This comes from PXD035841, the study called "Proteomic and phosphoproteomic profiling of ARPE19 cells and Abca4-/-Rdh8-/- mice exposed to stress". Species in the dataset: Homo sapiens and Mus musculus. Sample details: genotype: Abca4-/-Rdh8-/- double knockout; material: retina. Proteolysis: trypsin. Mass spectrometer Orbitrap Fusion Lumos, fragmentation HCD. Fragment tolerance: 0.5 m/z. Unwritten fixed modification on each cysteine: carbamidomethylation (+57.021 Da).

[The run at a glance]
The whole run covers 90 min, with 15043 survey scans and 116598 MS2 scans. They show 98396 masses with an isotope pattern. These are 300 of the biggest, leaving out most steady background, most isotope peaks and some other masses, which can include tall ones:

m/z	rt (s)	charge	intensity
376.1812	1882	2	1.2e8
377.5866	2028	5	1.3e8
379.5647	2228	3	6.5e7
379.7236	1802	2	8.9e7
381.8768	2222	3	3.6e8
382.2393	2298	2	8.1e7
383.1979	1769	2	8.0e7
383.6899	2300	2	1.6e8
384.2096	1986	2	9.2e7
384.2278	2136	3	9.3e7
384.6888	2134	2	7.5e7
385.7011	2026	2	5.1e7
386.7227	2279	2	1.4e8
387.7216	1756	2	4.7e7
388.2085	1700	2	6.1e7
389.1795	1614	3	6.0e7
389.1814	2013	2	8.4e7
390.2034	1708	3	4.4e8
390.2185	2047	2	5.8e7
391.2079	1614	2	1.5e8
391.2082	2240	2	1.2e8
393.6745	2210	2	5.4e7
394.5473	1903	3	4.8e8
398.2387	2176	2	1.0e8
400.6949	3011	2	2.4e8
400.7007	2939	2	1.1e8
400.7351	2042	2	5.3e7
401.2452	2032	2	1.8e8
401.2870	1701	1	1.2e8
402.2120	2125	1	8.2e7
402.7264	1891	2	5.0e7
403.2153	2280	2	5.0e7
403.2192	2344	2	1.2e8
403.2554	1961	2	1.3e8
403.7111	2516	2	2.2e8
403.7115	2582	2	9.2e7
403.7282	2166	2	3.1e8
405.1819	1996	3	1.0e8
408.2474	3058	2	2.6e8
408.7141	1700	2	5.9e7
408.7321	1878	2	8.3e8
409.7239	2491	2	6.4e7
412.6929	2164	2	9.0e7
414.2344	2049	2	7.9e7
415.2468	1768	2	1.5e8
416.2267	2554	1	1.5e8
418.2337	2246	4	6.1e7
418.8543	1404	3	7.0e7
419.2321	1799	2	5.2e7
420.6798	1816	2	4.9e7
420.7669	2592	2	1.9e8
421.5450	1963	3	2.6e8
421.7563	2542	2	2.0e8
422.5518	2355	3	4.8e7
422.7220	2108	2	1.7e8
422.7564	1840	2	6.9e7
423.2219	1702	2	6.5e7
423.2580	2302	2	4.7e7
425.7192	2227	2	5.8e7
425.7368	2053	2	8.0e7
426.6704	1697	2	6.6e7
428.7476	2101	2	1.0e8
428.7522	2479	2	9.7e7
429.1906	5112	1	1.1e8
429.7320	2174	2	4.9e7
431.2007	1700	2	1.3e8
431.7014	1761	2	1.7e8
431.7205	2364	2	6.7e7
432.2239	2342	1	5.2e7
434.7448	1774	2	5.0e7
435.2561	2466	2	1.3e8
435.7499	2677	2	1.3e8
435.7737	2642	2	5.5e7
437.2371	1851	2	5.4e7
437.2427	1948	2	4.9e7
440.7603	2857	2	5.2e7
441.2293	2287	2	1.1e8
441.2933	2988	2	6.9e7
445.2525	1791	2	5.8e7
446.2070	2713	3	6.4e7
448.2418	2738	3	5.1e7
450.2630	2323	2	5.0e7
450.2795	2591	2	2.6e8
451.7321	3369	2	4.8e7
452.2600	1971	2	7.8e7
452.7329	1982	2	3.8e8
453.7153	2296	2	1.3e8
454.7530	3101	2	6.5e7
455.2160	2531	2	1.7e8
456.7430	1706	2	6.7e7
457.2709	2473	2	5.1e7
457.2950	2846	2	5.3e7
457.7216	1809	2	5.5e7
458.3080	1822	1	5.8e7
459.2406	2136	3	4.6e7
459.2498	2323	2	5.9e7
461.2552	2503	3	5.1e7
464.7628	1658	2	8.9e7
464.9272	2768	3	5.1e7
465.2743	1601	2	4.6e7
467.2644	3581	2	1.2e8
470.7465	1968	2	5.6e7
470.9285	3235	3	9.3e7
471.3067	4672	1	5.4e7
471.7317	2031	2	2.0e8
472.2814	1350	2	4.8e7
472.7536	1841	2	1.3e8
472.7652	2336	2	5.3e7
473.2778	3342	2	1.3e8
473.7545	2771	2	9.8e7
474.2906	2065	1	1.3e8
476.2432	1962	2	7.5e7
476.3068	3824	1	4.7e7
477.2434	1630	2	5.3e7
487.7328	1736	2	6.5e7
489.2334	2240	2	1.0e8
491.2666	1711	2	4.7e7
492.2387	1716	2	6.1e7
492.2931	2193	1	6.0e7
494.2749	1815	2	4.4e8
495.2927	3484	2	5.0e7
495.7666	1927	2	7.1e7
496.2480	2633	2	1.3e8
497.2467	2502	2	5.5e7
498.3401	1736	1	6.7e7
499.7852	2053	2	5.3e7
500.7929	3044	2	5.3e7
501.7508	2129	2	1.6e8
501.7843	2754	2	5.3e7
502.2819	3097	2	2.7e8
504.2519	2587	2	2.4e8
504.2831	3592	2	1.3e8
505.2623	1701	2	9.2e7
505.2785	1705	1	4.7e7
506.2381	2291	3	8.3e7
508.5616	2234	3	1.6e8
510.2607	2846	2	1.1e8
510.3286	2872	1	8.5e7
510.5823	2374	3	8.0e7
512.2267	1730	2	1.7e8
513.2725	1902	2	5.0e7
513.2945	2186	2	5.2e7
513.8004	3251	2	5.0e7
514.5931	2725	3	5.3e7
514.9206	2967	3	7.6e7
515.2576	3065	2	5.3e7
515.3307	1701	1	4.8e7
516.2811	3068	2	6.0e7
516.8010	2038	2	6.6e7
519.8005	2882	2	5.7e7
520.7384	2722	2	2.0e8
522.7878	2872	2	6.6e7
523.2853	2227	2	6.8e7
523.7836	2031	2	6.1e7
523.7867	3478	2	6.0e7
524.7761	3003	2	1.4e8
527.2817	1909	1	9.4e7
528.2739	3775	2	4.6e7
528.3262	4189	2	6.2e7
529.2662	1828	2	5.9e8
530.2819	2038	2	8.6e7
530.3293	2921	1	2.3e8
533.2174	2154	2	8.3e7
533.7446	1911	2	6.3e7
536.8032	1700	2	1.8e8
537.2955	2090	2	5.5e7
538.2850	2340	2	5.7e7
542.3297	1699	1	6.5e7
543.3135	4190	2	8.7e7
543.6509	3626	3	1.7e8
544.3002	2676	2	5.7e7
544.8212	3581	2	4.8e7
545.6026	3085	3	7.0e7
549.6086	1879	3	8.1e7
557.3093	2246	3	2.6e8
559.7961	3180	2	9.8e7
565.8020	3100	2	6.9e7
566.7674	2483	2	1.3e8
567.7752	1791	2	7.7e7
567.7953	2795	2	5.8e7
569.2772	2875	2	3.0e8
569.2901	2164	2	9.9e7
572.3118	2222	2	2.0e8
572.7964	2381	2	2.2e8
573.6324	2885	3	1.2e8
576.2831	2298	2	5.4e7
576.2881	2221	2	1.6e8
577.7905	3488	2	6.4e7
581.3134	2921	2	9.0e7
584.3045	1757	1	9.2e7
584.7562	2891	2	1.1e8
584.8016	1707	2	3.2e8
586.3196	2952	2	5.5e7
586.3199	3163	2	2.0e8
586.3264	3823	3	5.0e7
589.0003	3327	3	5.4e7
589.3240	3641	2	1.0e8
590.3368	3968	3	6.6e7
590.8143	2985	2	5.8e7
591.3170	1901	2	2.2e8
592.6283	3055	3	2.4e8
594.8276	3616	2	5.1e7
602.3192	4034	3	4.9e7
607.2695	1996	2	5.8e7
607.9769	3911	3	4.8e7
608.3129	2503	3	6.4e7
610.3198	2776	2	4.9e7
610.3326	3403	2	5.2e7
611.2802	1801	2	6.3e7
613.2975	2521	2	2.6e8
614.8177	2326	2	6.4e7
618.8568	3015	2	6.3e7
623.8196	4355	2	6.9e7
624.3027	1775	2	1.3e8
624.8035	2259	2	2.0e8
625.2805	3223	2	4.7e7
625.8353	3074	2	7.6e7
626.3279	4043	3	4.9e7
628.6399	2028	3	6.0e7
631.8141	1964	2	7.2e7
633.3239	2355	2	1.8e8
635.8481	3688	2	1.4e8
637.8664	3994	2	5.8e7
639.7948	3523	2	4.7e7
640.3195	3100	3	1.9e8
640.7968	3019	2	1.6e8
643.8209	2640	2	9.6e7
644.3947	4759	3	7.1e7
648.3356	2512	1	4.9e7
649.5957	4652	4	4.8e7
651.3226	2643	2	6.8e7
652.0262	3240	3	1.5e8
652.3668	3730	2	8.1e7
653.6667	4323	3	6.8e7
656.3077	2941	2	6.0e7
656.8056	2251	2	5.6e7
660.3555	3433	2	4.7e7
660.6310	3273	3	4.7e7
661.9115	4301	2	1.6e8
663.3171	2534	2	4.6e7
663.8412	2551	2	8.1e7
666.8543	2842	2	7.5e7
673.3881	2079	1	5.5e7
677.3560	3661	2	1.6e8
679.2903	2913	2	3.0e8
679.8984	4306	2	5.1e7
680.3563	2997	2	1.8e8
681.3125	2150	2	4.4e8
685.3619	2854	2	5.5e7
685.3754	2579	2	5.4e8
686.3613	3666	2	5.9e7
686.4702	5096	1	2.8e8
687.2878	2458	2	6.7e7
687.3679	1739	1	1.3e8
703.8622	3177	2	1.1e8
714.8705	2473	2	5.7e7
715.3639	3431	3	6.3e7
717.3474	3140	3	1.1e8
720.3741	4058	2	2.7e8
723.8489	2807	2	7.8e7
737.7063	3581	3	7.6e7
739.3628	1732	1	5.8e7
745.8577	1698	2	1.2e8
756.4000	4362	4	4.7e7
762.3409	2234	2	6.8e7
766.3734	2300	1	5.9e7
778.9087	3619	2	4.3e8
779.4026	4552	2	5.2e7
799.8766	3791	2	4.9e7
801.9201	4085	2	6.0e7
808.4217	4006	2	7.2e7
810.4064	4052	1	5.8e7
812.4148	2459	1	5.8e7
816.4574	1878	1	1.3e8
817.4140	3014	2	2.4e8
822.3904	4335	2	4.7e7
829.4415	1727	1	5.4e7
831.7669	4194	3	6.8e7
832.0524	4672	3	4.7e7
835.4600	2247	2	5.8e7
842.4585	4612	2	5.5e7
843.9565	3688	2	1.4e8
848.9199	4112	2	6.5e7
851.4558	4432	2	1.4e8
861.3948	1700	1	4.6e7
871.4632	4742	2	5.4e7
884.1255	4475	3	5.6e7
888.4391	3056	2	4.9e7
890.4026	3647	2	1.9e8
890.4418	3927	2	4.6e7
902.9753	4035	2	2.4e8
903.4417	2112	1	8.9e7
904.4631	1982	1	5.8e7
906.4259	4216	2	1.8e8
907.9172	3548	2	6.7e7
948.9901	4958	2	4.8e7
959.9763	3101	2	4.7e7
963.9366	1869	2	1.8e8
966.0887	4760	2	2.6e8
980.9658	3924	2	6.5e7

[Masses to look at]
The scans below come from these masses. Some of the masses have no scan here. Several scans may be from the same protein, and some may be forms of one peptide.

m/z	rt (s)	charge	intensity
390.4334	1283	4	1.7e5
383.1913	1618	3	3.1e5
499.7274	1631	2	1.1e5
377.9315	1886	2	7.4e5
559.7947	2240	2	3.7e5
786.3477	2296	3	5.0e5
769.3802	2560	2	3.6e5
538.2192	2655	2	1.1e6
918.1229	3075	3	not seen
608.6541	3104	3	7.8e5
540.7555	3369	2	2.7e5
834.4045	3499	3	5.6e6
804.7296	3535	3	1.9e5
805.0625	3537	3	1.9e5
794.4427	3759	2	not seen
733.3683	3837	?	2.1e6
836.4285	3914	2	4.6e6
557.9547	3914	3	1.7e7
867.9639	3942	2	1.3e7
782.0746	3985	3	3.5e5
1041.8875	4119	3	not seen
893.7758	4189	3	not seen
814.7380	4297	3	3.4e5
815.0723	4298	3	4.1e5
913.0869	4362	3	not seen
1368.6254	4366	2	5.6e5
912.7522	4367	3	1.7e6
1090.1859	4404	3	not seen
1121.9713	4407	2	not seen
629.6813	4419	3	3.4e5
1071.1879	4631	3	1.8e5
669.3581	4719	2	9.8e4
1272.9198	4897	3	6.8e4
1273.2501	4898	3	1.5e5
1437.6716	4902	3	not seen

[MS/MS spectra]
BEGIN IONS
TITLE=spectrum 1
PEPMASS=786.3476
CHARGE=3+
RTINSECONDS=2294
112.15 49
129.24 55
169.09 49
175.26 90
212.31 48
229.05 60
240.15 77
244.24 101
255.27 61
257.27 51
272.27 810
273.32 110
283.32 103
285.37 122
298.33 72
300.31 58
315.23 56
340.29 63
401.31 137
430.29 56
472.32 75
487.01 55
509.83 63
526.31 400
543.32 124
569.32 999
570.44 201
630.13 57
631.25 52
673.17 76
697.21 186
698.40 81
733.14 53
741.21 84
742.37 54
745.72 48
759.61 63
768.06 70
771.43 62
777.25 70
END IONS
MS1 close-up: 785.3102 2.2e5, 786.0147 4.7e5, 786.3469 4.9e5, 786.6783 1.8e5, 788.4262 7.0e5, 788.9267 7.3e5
Assignments: 169.09: b2-H2O, 175.26: y1, 240.15: b3-H2O, 255.27: y2-NH3, 272.27: y2, 285.37: y5^2+, 401.31: y3, 472.32: y4, 526.31: b5-H2O, 569.32: y5, 570.44: y5 isotope
Candidate: ADADK(carb)SEAAAGDDGSQQQPAEPR (outside chance); or (carb)-ADADKSEAAAGDDGSQQQPAEPR (outside chance)

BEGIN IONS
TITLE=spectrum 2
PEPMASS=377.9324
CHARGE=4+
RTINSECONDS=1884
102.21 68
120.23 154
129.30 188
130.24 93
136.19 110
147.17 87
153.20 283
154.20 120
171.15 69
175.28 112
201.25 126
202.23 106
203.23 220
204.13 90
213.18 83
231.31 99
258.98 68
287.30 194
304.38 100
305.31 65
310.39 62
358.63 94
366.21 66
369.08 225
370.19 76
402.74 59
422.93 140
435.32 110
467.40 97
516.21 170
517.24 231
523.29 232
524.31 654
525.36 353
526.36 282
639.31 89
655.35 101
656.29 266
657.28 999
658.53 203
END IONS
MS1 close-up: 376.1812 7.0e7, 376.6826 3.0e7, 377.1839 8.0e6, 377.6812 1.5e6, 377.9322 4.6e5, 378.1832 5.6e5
Assignments: 175.28: y1, 258.98: y7^2+, 358.63: y10^2+, 517.24: y7, 658.53: b17-H2O^2+
Candidate: SGAM(ox)VKMAAAGGGGGGGR isolated at M+1 (outside chance); or SGAMVKM(ox)AAAGGGGGGGR isolated at M+1 (outside chance); or FRPDMEEEEAKK (outside chance)

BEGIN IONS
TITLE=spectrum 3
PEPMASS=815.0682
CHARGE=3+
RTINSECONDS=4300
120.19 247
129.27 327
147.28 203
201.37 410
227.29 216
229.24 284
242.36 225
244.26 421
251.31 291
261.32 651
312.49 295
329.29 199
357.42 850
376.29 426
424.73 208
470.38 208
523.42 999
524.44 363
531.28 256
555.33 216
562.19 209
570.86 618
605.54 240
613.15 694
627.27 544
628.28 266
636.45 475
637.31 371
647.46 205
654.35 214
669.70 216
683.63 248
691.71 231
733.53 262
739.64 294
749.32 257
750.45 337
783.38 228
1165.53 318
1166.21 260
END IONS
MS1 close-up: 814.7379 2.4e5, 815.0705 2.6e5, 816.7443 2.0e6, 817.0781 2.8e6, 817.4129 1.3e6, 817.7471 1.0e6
Assignments: 120.19: imm. F, 129.27: y1-H2O, 147.28: y1, 201.37: a2, 229.24: b2, 261.32: y2, 329.29: a3, 357.42: b3, 376.29: y3, 470.38: b4, 523.42: y4, 524.44: y4 isotope, 570.86: b9^2+, 627.27: b10^2+, 636.45: y5, 749.32: y6, 1165.53: y19^2+
Candidate: IDQLECDHQ(deam)LIQEALIFDNK (favoured); or IDQLECDHQLIQEALIFDNK isolated at M+1 (outside chance); or IDQLECDHQLIQ(deam)EALIFDNK (outside chance)

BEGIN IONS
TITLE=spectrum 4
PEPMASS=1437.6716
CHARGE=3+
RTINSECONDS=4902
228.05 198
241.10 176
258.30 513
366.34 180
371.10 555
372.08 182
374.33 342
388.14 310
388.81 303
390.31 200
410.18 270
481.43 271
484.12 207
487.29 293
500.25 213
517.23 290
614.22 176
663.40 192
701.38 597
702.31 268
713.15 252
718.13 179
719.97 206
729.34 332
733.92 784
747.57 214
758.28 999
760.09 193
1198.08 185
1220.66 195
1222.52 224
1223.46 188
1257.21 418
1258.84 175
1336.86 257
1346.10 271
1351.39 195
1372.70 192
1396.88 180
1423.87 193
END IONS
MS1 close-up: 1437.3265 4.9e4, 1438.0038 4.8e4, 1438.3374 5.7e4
Assignments: 371.10: b3-H2O or y3-NH3, 374.33: b6^2+, 388.14: y3, 388.81: b3, 500.25: y4-NH3 or b4-H2O, 517.23: y4, 614.22: b5-H2O, 701.38: y6, 702.31: y6 isotope, 729.34: b6-H2O, 733.92: y14^2+, 758.28: y7
Candidate: EMQENDASM(ox)QNVVFDYLHATAFQGTPLAQAVEGPSENVR isolated at M+1 (outside chance); or EMQENDASM(ox)QNVVFDYLHATAFQ(deam)GTPLAQAVEGPSENVR (outside chance); or EMQENDASM(ox)QNVVFDYLHATAFQGTPLAQ(deam)AVEGPSENVR (outside chance); or EMQENDASM(ox)QN(deam)VVFDYLHATAFQGTPLAQAVEGPSENVR (outside chance)

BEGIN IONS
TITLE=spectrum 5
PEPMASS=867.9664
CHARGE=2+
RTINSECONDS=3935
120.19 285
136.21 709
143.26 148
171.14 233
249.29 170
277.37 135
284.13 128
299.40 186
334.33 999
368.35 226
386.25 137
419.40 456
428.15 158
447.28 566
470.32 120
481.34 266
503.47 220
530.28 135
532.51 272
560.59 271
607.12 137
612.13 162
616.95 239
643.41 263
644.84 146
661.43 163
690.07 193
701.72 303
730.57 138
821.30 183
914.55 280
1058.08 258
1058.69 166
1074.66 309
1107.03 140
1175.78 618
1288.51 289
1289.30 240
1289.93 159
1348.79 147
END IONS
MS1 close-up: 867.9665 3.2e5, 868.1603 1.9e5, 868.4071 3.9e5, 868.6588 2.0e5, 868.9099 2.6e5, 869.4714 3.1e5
Assignments: 136.21: imm. Y, 143.26: a2, 171.14: b2, 334.33: b3, 419.40: a4, 447.28: b4, 503.47: y5, 532.51: a5, 560.59: b5, 643.41: b6-H2O, 644.84: y12^2+, 661.43: b6, 701.72: y13^2+, 730.57: y7, 821.30: b7, 914.55: y9, 1074.66: y10, 1175.78: y11, 1288.51: y12, 1289.93: b12
Candidate: LGYILTCPSNLGTGLR (secure)

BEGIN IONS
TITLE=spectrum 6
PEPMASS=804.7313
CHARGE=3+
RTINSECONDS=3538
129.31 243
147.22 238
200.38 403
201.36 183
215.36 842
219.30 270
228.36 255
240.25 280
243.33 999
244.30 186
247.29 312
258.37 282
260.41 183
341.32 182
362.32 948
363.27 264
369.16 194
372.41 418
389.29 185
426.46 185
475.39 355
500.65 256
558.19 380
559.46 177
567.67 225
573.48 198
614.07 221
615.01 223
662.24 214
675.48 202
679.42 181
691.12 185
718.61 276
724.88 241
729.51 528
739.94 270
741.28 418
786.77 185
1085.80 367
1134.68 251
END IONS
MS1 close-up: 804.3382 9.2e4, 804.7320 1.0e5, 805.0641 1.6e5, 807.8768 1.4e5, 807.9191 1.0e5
Assignments: 129.31: y1-H2O, 147.22: y1, 215.36: a2, 243.33: b2, 260.41: y2, 372.41: b3, 475.39: y4, 558.19: y9^2+, 729.51: y12^2+, 1085.80: y18^2+
Candidate: LEEQLNDLTELHQNEMTNLK (secure)

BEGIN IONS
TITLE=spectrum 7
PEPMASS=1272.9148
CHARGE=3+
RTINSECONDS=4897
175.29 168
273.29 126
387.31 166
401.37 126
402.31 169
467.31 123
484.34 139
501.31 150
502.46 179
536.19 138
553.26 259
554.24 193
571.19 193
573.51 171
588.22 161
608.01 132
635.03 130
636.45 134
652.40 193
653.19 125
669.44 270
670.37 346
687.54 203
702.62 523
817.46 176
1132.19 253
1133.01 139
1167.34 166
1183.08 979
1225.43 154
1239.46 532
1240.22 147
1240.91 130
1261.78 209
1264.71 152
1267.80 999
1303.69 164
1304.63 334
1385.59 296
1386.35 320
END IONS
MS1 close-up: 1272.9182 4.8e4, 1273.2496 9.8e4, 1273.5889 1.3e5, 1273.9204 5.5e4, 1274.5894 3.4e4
Assignments: 175.29: y1, 273.29: b3, 387.31: b4, 401.37: y3, 484.34: b5-NH3 or y4-H2O, 501.31: b5, 502.46: y4, 571.19: b6-NH3, 573.51: y5, 588.22: b6, 636.45: y11^2+, 669.44: b7-H2O, 670.37: b7-NH3, 687.54: b7, 702.62: y6, 817.46: y7 or b8-NH3, 1132.19: y20^2+, 1239.46: y22^2+, 1264.71: b23-H2O^2+, 1303.69: y23^2+, 1385.59: y24^2+
Candidate: SGQNNSVFTLYELTSGEDTEDEEFHGLDEATLLR (probable)

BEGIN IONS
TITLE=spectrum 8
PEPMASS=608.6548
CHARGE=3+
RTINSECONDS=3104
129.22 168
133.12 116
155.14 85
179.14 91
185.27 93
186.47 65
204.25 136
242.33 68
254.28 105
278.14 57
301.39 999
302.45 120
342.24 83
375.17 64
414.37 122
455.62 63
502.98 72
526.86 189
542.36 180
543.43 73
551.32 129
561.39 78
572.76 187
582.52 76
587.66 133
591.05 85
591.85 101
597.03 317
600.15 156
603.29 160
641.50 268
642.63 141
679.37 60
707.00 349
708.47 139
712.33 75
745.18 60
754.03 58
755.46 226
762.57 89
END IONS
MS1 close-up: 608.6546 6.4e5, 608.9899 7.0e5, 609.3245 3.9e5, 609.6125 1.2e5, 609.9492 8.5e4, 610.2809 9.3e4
Assignments: 129.22: y1-H2O, 204.25: y2, 301.39: y3, 414.37: y4, 542.36: y5, 543.43: y5 isotope, 551.32: b5, 641.50: y6, 642.63: y6 isotope, 679.37: a7, 755.46: y7, 762.57: b14^2+
Candidate: KFFAGGVCTTNVQIPGK (secure)

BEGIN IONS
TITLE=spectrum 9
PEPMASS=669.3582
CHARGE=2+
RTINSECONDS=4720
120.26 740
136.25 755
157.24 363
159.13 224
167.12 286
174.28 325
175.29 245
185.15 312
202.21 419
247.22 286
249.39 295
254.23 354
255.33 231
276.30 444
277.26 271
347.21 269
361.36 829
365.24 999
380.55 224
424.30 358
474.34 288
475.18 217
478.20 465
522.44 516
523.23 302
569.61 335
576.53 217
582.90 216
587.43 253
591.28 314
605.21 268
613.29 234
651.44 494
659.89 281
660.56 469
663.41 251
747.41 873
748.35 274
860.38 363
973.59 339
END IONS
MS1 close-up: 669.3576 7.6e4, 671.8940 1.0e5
Assignments: 136.25: imm. Y, 157.24: y1-H2O, 159.13: imm. W, 174.28: a2, 185.15: b2-NH3, 202.21: b2, 347.21: b3-H2O, 361.36: y2, 365.24: b3, 474.34: y3, 478.20: b4, 587.43: y4, 591.28: b5, 660.56: precursor-H2O^2+, 747.41: y5, 748.35: y5 isotope, 860.38: y6, 973.59: y7
Candidate: NSYLLCLLWR (secure)

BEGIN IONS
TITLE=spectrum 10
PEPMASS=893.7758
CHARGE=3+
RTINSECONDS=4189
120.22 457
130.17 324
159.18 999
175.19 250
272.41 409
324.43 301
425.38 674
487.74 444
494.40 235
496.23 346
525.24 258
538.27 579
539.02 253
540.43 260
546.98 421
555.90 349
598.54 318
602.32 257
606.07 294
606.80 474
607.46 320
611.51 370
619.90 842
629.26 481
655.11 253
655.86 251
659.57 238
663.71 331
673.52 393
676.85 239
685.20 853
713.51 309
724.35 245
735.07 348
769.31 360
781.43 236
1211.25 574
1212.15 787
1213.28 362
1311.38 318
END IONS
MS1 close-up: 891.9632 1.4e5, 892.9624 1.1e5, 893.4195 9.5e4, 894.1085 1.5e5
Assignments: 120.22: imm. F, 159.18: imm. W, 175.19: y1, 425.38: y3, 494.40: b4, 540.43: y4, 619.90: b10-H2O^2+, 629.26: b10^2+, 685.20: b11^2+, 735.07: b12^2+, 781.43: y6-NH3
Candidate: GIWHNDNK(carb)TFLVWINEEDHLR (outside chance); or (carb)-GIWHNDNKTFLVWINEEDHLR (outside chance)

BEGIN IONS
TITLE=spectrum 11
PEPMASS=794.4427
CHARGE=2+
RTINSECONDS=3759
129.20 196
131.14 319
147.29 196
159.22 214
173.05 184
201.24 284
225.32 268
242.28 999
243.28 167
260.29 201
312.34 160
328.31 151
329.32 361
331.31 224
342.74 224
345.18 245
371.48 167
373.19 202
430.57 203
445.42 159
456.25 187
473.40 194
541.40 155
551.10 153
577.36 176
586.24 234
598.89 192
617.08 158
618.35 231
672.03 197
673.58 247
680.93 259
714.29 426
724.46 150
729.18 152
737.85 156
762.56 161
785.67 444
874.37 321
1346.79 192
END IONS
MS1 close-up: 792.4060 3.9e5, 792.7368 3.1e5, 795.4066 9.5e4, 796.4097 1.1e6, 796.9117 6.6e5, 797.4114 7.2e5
Assignments: 129.20: y1-H2O, 147.29: y1, 225.32: b2-NH3, 242.28: b2, 260.29: y2, 312.34: b3-NH3, 329.32: b3, 331.31: y3, 430.57: y4, 445.42: a5, 456.25: b5-NH3, 473.40: b5, 577.36: y5, 586.24: b6, 714.29: b7, 729.18: y14-H2O^2+, 737.85: y14^2+, 785.67: precursor-H2O^2+, 874.37: y8, 1346.79: y13
Candidate: LQSSGIQPEAFVALK (secure)

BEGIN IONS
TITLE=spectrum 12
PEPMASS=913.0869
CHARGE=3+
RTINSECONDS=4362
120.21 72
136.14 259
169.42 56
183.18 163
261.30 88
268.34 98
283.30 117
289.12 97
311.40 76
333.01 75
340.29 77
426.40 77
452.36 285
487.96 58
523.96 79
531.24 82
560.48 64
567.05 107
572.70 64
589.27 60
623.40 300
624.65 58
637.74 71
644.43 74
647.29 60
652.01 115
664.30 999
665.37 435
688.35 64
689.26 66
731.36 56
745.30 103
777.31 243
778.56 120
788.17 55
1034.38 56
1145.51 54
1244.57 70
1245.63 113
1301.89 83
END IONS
Assignments: 120.21: imm. F, 136.14: imm. Y, 283.30: a2, 289.12: y2, 452.36: y3, 567.05: y4, 589.27: b4, 647.29: y5-NH3, 664.30: y5, 665.37: y5 isotope, 689.26: a5, 777.31: y6, 1034.38: y8, 1244.57: y10, 1301.89: y11
Candidate: YFYDQCPAVAGYGPIEQLPDYNR isolated at M+1 (probable)

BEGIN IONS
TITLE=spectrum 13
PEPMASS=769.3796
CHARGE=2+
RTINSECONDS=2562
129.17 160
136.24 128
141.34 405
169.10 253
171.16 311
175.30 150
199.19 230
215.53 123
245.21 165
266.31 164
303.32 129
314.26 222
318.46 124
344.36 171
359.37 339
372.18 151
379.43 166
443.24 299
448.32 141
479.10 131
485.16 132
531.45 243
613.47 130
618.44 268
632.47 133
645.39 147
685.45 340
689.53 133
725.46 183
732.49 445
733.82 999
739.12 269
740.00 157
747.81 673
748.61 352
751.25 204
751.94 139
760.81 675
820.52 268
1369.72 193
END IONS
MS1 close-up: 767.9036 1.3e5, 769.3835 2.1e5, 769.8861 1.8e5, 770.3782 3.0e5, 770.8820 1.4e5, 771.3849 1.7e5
Assignments: 136.24: imm. Y, 171.16: a2, 175.30: y1, 199.19: b2, 303.32: y2, 314.26: b3, 443.24: b4, 531.45: y4, 618.44: y5, 732.49: y6, 760.81: precursor-H2O^2+
Candidate: VVDEYSLNSGK(carb)QR (probable)

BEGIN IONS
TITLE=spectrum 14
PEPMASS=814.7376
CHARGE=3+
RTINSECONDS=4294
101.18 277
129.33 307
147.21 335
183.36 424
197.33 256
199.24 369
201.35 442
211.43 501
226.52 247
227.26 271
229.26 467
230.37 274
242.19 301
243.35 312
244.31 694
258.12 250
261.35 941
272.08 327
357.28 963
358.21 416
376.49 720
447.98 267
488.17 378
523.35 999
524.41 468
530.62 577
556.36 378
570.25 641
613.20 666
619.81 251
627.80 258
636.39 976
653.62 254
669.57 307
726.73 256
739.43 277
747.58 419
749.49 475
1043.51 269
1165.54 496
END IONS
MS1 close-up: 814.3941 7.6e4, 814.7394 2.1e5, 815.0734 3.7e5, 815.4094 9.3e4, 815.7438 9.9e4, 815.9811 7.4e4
Assignments: 147.21: y1, 201.35: a2, 229.26: b2, 261.35: y2, 357.28: b3, 523.35: y4, 524.41: y4 isotope, 570.25: b9^2+, 636.39: y5, 747.58: b12^2+, 749.49: y6, 1043.51: y17^2+, 1165.54: y19^2+
Candidate: IDQLECDHQLIQEALIFDNK (secure)

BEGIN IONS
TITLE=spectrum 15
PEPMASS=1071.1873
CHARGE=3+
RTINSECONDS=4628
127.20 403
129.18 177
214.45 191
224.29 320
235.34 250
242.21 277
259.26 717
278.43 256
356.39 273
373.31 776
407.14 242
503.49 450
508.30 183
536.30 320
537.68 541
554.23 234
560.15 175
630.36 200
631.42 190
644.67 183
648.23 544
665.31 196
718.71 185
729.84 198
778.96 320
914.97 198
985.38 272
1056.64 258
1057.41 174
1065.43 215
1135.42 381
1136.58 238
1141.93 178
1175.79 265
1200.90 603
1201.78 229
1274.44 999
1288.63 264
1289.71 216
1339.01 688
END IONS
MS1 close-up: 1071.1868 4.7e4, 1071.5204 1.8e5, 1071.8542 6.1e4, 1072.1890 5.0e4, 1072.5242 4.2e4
Assignments: 242.21: b2-NH3, 259.26: b2, 356.39: b3-NH3, 373.31: b3, 407.14: b6^2+, 503.49: y5, 508.30: a4, 536.30: b4, 665.31: b5, 985.38: y18^2+ or y25^3+, 1056.64: y10-H2O, 1065.43: precursor-H2O^3+, 1135.42: y20^2+, 1175.79: y11, 1200.90: y21^2+, 1274.44: y22^2+, 1288.63: y12, 1289.71: y12 isotope, 1339.01: y23^2+
Candidate: SK(carb)NYEFMWNPHLGYILTCPSNLGTGLR (uncertain)

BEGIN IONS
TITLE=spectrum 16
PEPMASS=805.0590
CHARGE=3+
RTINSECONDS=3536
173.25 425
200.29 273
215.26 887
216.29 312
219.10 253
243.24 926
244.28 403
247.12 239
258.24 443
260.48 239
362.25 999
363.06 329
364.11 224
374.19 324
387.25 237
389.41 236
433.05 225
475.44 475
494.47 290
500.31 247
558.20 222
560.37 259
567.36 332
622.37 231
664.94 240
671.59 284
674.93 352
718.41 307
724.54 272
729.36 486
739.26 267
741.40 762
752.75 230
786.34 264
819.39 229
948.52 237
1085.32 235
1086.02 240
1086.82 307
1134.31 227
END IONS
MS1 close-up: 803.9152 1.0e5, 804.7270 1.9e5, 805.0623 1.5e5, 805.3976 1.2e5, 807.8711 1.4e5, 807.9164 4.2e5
Assignments: 215.26: a2, 243.24: b2, 260.48: y2, 374.19: y3, 475.44: y4, 500.31: b4, 718.41: b12^2+, 724.54: y18^3+, 786.34: y13^2+, 948.52: y16-H2O^2+, 1086.02: y18^2+, 1134.31: b19^2+
Candidate: LEEQLNDLTELHQN(deam)EMTNLK (uncertain); or LEEQLNDLTELHQ(deam)NEMTNLK (outside chance); or LEEQLN(deam)DLTELHQNEMTNLK (outside chance); or LEEQLNDLTELHQNEMTNLK isolated at M+1 (outside chance)

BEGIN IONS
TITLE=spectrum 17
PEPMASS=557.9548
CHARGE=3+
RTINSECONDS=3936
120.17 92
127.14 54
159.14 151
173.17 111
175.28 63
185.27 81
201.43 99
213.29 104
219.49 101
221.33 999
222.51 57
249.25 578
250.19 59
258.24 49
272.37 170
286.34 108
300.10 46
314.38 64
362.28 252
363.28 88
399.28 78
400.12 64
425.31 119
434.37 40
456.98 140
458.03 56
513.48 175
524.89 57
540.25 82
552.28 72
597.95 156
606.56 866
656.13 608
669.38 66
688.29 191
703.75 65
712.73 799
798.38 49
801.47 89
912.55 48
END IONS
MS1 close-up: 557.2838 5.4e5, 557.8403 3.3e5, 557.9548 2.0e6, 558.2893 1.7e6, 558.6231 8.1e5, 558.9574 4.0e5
Assignments: 120.17: imm. F, 159.14: imm. W, 175.28: y1, 213.29: y3^2+, 221.33: a2, 249.25: b2, 362.28: b3, 363.28: b3 isotope, 425.31: y3, 456.98: y7^2+, 513.48: y8^2+, 540.25: y4, 552.28: precursor-H2O^3+, 606.56: y9^2+, 656.13: y10^2+, 669.38: y5, 712.73: y11^2+, 798.38: y6, 912.55: y7
Candidate: TFLVWINEEDHLR (secure)

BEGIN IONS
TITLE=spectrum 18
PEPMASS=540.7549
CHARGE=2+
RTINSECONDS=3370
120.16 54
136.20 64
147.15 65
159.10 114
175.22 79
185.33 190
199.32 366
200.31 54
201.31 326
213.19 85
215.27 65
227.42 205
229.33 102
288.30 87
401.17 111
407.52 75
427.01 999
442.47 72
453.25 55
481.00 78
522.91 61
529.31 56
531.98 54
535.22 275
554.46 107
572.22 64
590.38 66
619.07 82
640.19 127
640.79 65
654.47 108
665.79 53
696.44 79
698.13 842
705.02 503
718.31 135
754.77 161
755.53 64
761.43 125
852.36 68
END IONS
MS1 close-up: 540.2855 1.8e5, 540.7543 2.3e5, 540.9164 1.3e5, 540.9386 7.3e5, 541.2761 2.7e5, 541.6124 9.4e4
Assignments: no assignments
Candidate: no reliable match

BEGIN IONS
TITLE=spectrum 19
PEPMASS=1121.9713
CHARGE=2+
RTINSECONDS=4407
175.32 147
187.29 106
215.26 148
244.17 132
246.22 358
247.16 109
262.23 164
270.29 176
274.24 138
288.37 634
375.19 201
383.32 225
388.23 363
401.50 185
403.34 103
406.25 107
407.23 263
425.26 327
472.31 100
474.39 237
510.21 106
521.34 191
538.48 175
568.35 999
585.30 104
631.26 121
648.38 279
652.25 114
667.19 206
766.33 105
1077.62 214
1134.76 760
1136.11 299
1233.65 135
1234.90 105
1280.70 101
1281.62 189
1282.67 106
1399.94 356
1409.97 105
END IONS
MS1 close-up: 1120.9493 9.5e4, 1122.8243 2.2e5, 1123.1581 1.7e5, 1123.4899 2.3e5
Assignments: 175.32: y1, 246.22: a2, 270.29: y2-H2O, 274.24: b2, 288.37: y2, 388.23: b3, 403.34: y3, 631.26: b5-NH3, 648.38: b5, 1077.62: y9, 1134.76: y10, 1281.62: b11 or y11
Candidate: CINMEWGAFGDNGCLDDIR (secure)

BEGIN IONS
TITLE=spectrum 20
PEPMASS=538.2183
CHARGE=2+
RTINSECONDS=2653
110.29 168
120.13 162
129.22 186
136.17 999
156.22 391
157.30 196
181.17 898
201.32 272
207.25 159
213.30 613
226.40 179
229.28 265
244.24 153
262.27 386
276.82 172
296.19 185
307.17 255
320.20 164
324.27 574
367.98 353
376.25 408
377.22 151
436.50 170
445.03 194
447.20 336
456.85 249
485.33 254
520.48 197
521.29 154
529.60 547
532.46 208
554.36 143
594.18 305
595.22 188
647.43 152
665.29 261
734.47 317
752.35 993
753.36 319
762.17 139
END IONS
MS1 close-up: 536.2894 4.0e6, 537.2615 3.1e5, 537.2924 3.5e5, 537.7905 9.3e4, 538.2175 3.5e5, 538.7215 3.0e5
Assignments: 110.29: imm. H, 120.13: imm. F, 156.22: y1, 213.30: y2, 296.19: a2, 324.27: b2, 376.25: y3, 447.20: y4, 456.85: y8^2+, 529.60: precursor-H2O^2+, 594.18: y5, 665.29: y6, 752.35: y7, 753.36: y7 isotope
Candidate: YCSAFAYGH (secure)

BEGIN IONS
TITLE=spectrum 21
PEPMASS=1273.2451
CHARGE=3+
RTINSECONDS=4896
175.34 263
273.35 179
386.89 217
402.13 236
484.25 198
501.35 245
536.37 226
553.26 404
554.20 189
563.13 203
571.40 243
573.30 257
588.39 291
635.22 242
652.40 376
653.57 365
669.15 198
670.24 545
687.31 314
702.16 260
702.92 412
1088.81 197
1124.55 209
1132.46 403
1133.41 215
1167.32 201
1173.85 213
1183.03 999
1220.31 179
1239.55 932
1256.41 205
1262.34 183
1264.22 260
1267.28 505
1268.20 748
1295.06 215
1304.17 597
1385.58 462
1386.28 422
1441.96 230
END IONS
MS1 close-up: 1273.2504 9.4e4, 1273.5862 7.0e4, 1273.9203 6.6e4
Assignments: no assignments
Candidate: no peptide assigned

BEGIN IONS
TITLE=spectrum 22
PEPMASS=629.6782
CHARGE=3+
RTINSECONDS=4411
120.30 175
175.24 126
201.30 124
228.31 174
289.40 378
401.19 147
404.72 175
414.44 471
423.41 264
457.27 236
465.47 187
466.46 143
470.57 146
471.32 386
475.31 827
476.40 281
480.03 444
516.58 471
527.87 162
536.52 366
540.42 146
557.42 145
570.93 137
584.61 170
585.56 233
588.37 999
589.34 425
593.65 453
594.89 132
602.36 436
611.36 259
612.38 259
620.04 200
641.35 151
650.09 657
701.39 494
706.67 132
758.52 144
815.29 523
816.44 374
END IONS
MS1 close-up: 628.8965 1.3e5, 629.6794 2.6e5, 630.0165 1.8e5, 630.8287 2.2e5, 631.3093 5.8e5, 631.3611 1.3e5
Assignments: 175.24: y1 or b4^2+, 289.40: y2, 414.44: b9-H2O^2+, 423.41: b9^2+, 457.27: y4-H2O, 465.47: y8^2+, 475.31: y4, 476.40: y4 isotope, 480.03: b10^2+, 536.52: b11^2+, 588.37: y5, 589.34: y5 isotope, 593.65: b12^2+, 641.35: b13-H2O^2+, 701.39: y6, 758.52: b8, 816.44: y7
Candidate: GGHPPAIQSLIN(deam)LLADNR (uncertain); or GGHPPAIQSLINLLADNR isolated at M+1 (outside chance)

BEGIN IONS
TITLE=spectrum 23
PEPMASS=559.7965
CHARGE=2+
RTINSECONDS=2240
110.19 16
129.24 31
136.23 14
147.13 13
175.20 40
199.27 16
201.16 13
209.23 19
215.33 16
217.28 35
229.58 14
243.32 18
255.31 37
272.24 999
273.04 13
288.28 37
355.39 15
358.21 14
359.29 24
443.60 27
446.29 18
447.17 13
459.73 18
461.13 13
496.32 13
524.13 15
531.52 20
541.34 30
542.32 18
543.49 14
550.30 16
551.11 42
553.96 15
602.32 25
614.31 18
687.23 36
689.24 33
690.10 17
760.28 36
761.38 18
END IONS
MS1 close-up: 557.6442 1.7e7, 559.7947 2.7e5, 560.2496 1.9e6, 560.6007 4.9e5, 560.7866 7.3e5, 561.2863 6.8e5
Assignments: 175.20: y1, 217.28: b2, 531.52: y5, 602.32: y6, 689.24: b8, 690.10: b8 isotope, 760.28: b9, 761.38: b9 isotope
Candidate: SEAAASATAALR (probable)

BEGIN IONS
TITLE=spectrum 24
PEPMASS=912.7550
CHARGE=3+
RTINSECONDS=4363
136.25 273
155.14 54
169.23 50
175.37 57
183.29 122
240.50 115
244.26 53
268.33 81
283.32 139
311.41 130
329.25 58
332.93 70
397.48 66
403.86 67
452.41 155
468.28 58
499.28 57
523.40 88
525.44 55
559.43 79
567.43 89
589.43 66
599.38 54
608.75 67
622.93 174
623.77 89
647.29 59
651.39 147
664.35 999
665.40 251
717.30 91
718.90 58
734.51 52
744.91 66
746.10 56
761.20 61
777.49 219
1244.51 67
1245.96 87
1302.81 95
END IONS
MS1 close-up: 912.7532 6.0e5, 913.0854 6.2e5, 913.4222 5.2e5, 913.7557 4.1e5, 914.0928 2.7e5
Assignments: 136.25: imm. Y, 175.37: y1, 283.32: a2, 311.41: b2, 332.93: y5^2+, 452.41: y3, 523.40: b8^2+, 567.43: y4, 589.43: b4, 622.93: y10^2+, 647.29: y5-NH3, 651.39: y11^2+, 664.35: y5, 665.40: y5 isotope, 717.30: b5, 777.49: y6
Candidate: YFYDQCPAVAGYGPIEQLPDYNR (secure)

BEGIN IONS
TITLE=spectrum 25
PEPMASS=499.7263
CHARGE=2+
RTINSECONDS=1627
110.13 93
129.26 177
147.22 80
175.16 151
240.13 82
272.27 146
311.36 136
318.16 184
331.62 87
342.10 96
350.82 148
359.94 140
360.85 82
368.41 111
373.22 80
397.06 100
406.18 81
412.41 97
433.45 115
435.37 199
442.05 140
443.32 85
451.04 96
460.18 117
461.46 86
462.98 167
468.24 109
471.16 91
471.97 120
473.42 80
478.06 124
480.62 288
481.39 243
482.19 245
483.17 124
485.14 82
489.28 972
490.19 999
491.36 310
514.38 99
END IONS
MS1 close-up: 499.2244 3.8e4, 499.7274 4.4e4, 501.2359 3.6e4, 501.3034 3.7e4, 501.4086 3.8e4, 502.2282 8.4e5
Assignments: no assignments
Candidate: no confident match

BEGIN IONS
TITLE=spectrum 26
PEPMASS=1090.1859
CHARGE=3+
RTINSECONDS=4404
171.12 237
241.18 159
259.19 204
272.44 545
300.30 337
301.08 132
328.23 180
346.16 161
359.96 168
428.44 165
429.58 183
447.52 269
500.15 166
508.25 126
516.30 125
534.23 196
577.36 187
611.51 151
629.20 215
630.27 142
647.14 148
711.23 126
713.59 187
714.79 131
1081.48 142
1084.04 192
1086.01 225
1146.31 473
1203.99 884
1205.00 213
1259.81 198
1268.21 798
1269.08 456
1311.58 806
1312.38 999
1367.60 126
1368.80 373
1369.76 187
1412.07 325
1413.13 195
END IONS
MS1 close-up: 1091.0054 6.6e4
Assignments: no assignments
Candidate: no peptide assigned

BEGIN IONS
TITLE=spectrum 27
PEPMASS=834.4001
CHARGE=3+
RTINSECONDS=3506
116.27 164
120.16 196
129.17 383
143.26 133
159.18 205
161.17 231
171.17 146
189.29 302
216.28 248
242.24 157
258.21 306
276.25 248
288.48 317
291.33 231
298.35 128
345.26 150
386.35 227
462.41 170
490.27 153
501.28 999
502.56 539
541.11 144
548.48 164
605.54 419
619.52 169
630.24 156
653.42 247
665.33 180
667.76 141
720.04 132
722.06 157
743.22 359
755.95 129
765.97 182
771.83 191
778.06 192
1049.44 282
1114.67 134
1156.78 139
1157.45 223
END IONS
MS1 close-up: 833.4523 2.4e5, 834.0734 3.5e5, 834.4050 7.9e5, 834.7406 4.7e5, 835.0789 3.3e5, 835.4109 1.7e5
Assignments: 129.17: y1-H2O, 161.17: a2, 171.17: b2-H2O, 189.29: b2, 258.21: b3-H2O, 276.25: b3, 291.33: y3, 386.35: y4-H2O or b4-H2O, 501.28: y5, 630.24: b12^2+ or y6, 665.33: b13^2+, 722.06: b14^2+, 771.83: y22^3+, 1049.44: y20^2+ or b20^2+, 1156.78: y22^2+
Candidate: STSQGAQTSLHCALAEDLEPLSGK isolated at M+1 (outside chance); or STSQGAQ(deam)TSLHCALAEDLEPLSGK (outside chance); or STSQ(deam)GAQTSLHCALAEDLEPLSGK (outside chance)

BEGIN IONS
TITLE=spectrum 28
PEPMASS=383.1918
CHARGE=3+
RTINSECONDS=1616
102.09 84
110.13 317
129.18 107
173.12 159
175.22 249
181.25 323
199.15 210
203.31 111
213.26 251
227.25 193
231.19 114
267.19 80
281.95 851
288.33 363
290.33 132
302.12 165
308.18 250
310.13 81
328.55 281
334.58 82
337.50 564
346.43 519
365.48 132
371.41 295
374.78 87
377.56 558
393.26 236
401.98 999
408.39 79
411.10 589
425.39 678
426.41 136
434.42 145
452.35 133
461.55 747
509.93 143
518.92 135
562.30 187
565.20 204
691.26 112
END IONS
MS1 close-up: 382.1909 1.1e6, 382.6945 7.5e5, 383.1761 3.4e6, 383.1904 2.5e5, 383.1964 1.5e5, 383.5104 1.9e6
Assignments: 199.15: b2-H2O, 302.12: y5^2+, 337.50: y6^2+ or b6^2+, 346.43: y3, 377.56: precursor-H2O^3+, 401.98: y7^2+ or b7^2+
Candidate: SEEEAQKAQK (uncertain)

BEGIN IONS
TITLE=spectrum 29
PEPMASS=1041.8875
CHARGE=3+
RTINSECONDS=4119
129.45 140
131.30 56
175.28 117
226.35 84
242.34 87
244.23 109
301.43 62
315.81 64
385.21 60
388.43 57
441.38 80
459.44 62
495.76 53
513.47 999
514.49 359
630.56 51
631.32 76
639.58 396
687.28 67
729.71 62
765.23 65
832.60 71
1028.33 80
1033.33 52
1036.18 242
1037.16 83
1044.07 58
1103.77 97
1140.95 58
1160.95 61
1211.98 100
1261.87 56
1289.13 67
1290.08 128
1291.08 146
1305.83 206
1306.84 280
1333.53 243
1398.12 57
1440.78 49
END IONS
Assignments: 175.28: y1, 226.35: b2-H2O, 244.23: b2, 301.43: b3, 385.21: y3, 388.43: b4, 441.38: b5-H2O, 459.44: b5, 513.47: y4, 514.49: y4 isotope, 639.58: y11^2+, 729.71: y6, 1289.13: y23^2+, 1305.83: b25^2+
Candidate: KDGSASGTTLLEALDCILPPTRPTDKPLR isolated at M+1 (outside chance)

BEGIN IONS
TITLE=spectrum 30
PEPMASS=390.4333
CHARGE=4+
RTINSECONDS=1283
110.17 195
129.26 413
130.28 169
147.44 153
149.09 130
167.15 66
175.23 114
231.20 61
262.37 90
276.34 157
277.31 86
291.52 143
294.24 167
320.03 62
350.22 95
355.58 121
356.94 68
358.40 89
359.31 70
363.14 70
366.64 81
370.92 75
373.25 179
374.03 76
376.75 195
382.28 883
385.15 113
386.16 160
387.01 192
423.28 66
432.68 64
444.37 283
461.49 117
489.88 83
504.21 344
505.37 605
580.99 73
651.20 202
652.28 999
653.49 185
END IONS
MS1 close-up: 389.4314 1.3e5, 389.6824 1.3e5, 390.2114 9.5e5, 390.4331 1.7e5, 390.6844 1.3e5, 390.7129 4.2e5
Assignments: 110.17: imm. H, 129.26: a1, 175.23: y1, 276.34: b4^2+ or b2-H2O, 294.24: b2, 320.03: b5^2+, 376.75: b7^2+, 386.16: precursor-H2O^4+, 423.28: b3, 432.68: y8^2+, 444.37: y4, 461.49: y9^2+, 489.88: b9^2+
Candidate: RHEQSGGPEHGPDR (secure)

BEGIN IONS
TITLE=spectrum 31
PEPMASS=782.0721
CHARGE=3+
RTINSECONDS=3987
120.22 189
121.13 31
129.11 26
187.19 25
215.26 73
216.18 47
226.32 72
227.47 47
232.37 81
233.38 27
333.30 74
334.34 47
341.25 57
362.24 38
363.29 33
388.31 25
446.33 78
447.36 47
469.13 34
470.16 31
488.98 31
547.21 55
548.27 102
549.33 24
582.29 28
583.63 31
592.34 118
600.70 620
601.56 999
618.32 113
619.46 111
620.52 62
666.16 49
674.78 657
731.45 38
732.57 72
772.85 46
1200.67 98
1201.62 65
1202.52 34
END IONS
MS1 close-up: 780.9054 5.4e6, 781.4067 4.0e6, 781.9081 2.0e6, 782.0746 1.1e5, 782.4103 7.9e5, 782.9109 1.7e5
Assignments: no assignments
Candidate: unidentified

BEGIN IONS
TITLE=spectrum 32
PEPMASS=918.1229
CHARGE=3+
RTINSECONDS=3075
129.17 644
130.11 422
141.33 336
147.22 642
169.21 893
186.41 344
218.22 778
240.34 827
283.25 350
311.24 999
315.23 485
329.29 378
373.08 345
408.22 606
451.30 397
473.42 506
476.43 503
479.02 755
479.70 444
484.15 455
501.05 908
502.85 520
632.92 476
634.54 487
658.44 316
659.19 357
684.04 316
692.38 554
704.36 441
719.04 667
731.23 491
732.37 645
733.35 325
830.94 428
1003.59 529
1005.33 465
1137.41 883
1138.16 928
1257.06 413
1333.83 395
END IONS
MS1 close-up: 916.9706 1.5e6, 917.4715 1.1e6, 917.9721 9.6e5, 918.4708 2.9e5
Assignments: no assignments
Candidate: unassigned

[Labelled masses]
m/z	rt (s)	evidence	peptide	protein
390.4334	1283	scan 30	RHEQSGGPEHGPDR	Wdr33
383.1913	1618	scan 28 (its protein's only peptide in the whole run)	SEEEAQKAQK (only a guess)	RBM19, if the peptide is right (rests on one peptide)
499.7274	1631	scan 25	unassigned	-
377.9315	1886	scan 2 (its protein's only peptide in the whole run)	SGAM(ox)VKMAAAGGGGGGGR isolated at M+1 (only a guess)	HNRNPL, if the peptide is right (rests on one peptide)
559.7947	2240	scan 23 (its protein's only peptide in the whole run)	SEAAASATAALR	Jmy (rests on one peptide)
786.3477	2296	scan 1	ADADK(carb)SEAAAGDDGSQQQPAEPR (only a guess)	Myef2, if the peptide is right
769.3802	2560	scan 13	VVDEYSLNSGK(carb)QR	Hk1
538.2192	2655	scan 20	YCSAFAYGH	Rdh12
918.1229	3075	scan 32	unassigned	-
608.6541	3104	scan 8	KFFAGGVCTTNVQIPGK	Rdh12
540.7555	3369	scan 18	unassigned	-
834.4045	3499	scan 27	STSQGAQTSLHCALAEDLEPLSGK isolated at M+1 (only a guess)	Rdh12, if the peptide is right
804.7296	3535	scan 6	LEEQLNDLTELHQNEMTNLK	Tmcc2
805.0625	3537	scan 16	LEEQLNDLTELHQN(deam)EMTNLK (modification uncertain)	Tmcc2
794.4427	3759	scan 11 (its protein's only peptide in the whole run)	LQSSGIQPEAFVALK	Optc (rests on one peptide)
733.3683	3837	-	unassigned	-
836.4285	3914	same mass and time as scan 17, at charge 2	TFLVWINEEDHLR	Ckb
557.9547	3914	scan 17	TFLVWINEEDHLR	Ckb
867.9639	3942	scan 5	LGYILTCPSNLGTGLR	Ckb (or a close relative)
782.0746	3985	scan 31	unassigned	-
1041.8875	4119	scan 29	KDGSASGTTLLEALDCILPPTRPTDKPLR isolated at M+1 (only a guess)	Eef1a1, if the peptide is right
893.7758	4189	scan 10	GIWHNDNK(carb)TFLVWINEEDHLR (only a guess)	Ckb, if the peptide is right
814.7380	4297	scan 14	IDQLECDHQLIQEALIFDNK	Actn1
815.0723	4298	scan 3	IDQLECDHQ(deam)LIQEALIFDNK (modification uncertain)	Actn1
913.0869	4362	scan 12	YFYDQCPAVAGYGPIEQLPDYNR isolated at M+1	Uqcrc1
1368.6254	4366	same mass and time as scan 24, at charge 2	YFYDQCPAVAGYGPIEQLPDYNR	Uqcrc1
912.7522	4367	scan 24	YFYDQCPAVAGYGPIEQLPDYNR	Uqcrc1
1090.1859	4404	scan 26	unassigned	-
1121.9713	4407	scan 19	CINMEWGAFGDNGCLDDIR	Hk1
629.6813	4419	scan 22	GGHPPAIQSLIN(deam)LLADNR (uncertain)	Ncoa5
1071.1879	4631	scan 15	SK(carb)NYEFMWNPHLGYILTCPSNLGTGLR (only a guess)	Ckb, if the peptide is right
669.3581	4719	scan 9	NSYLLCLLWR	Rdh12
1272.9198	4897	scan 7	SGQNNSVFTLYELTSGEDTEDEEFHGLDEATLLR	Vps25
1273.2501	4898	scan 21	unassigned	-
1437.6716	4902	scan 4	EMQENDASM(ox)QNVVFDYLHATAFQGTPLAQAVEGPSENVR isolated at M+1 (only a guess)	Uqcrc1, if the peptide is right

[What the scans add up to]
- Scans 5 and 17: 2 peptides of Creatine kinase B-type (Ckb, Q04447). These scans cover residues 224-236 and 277-292 of its 381 residues. 1 of the peptides could also come from a close relative. Scans 10 and 15 may belong here too.
- Scans 8, 9 and 20: 3 peptides of Retinol dehydrogenase 12 (Rdh12, Q8BYK4). These scans cover residues 24-40, 194-202 and 240-249 of its 316 residues. Scan 27 may belong here too.
- Scans 13 and 19: 2 peptides of Hexokinase-1 (Hk1, P17710). These scans cover residues 760-778 and 784-796 of its 974 residues.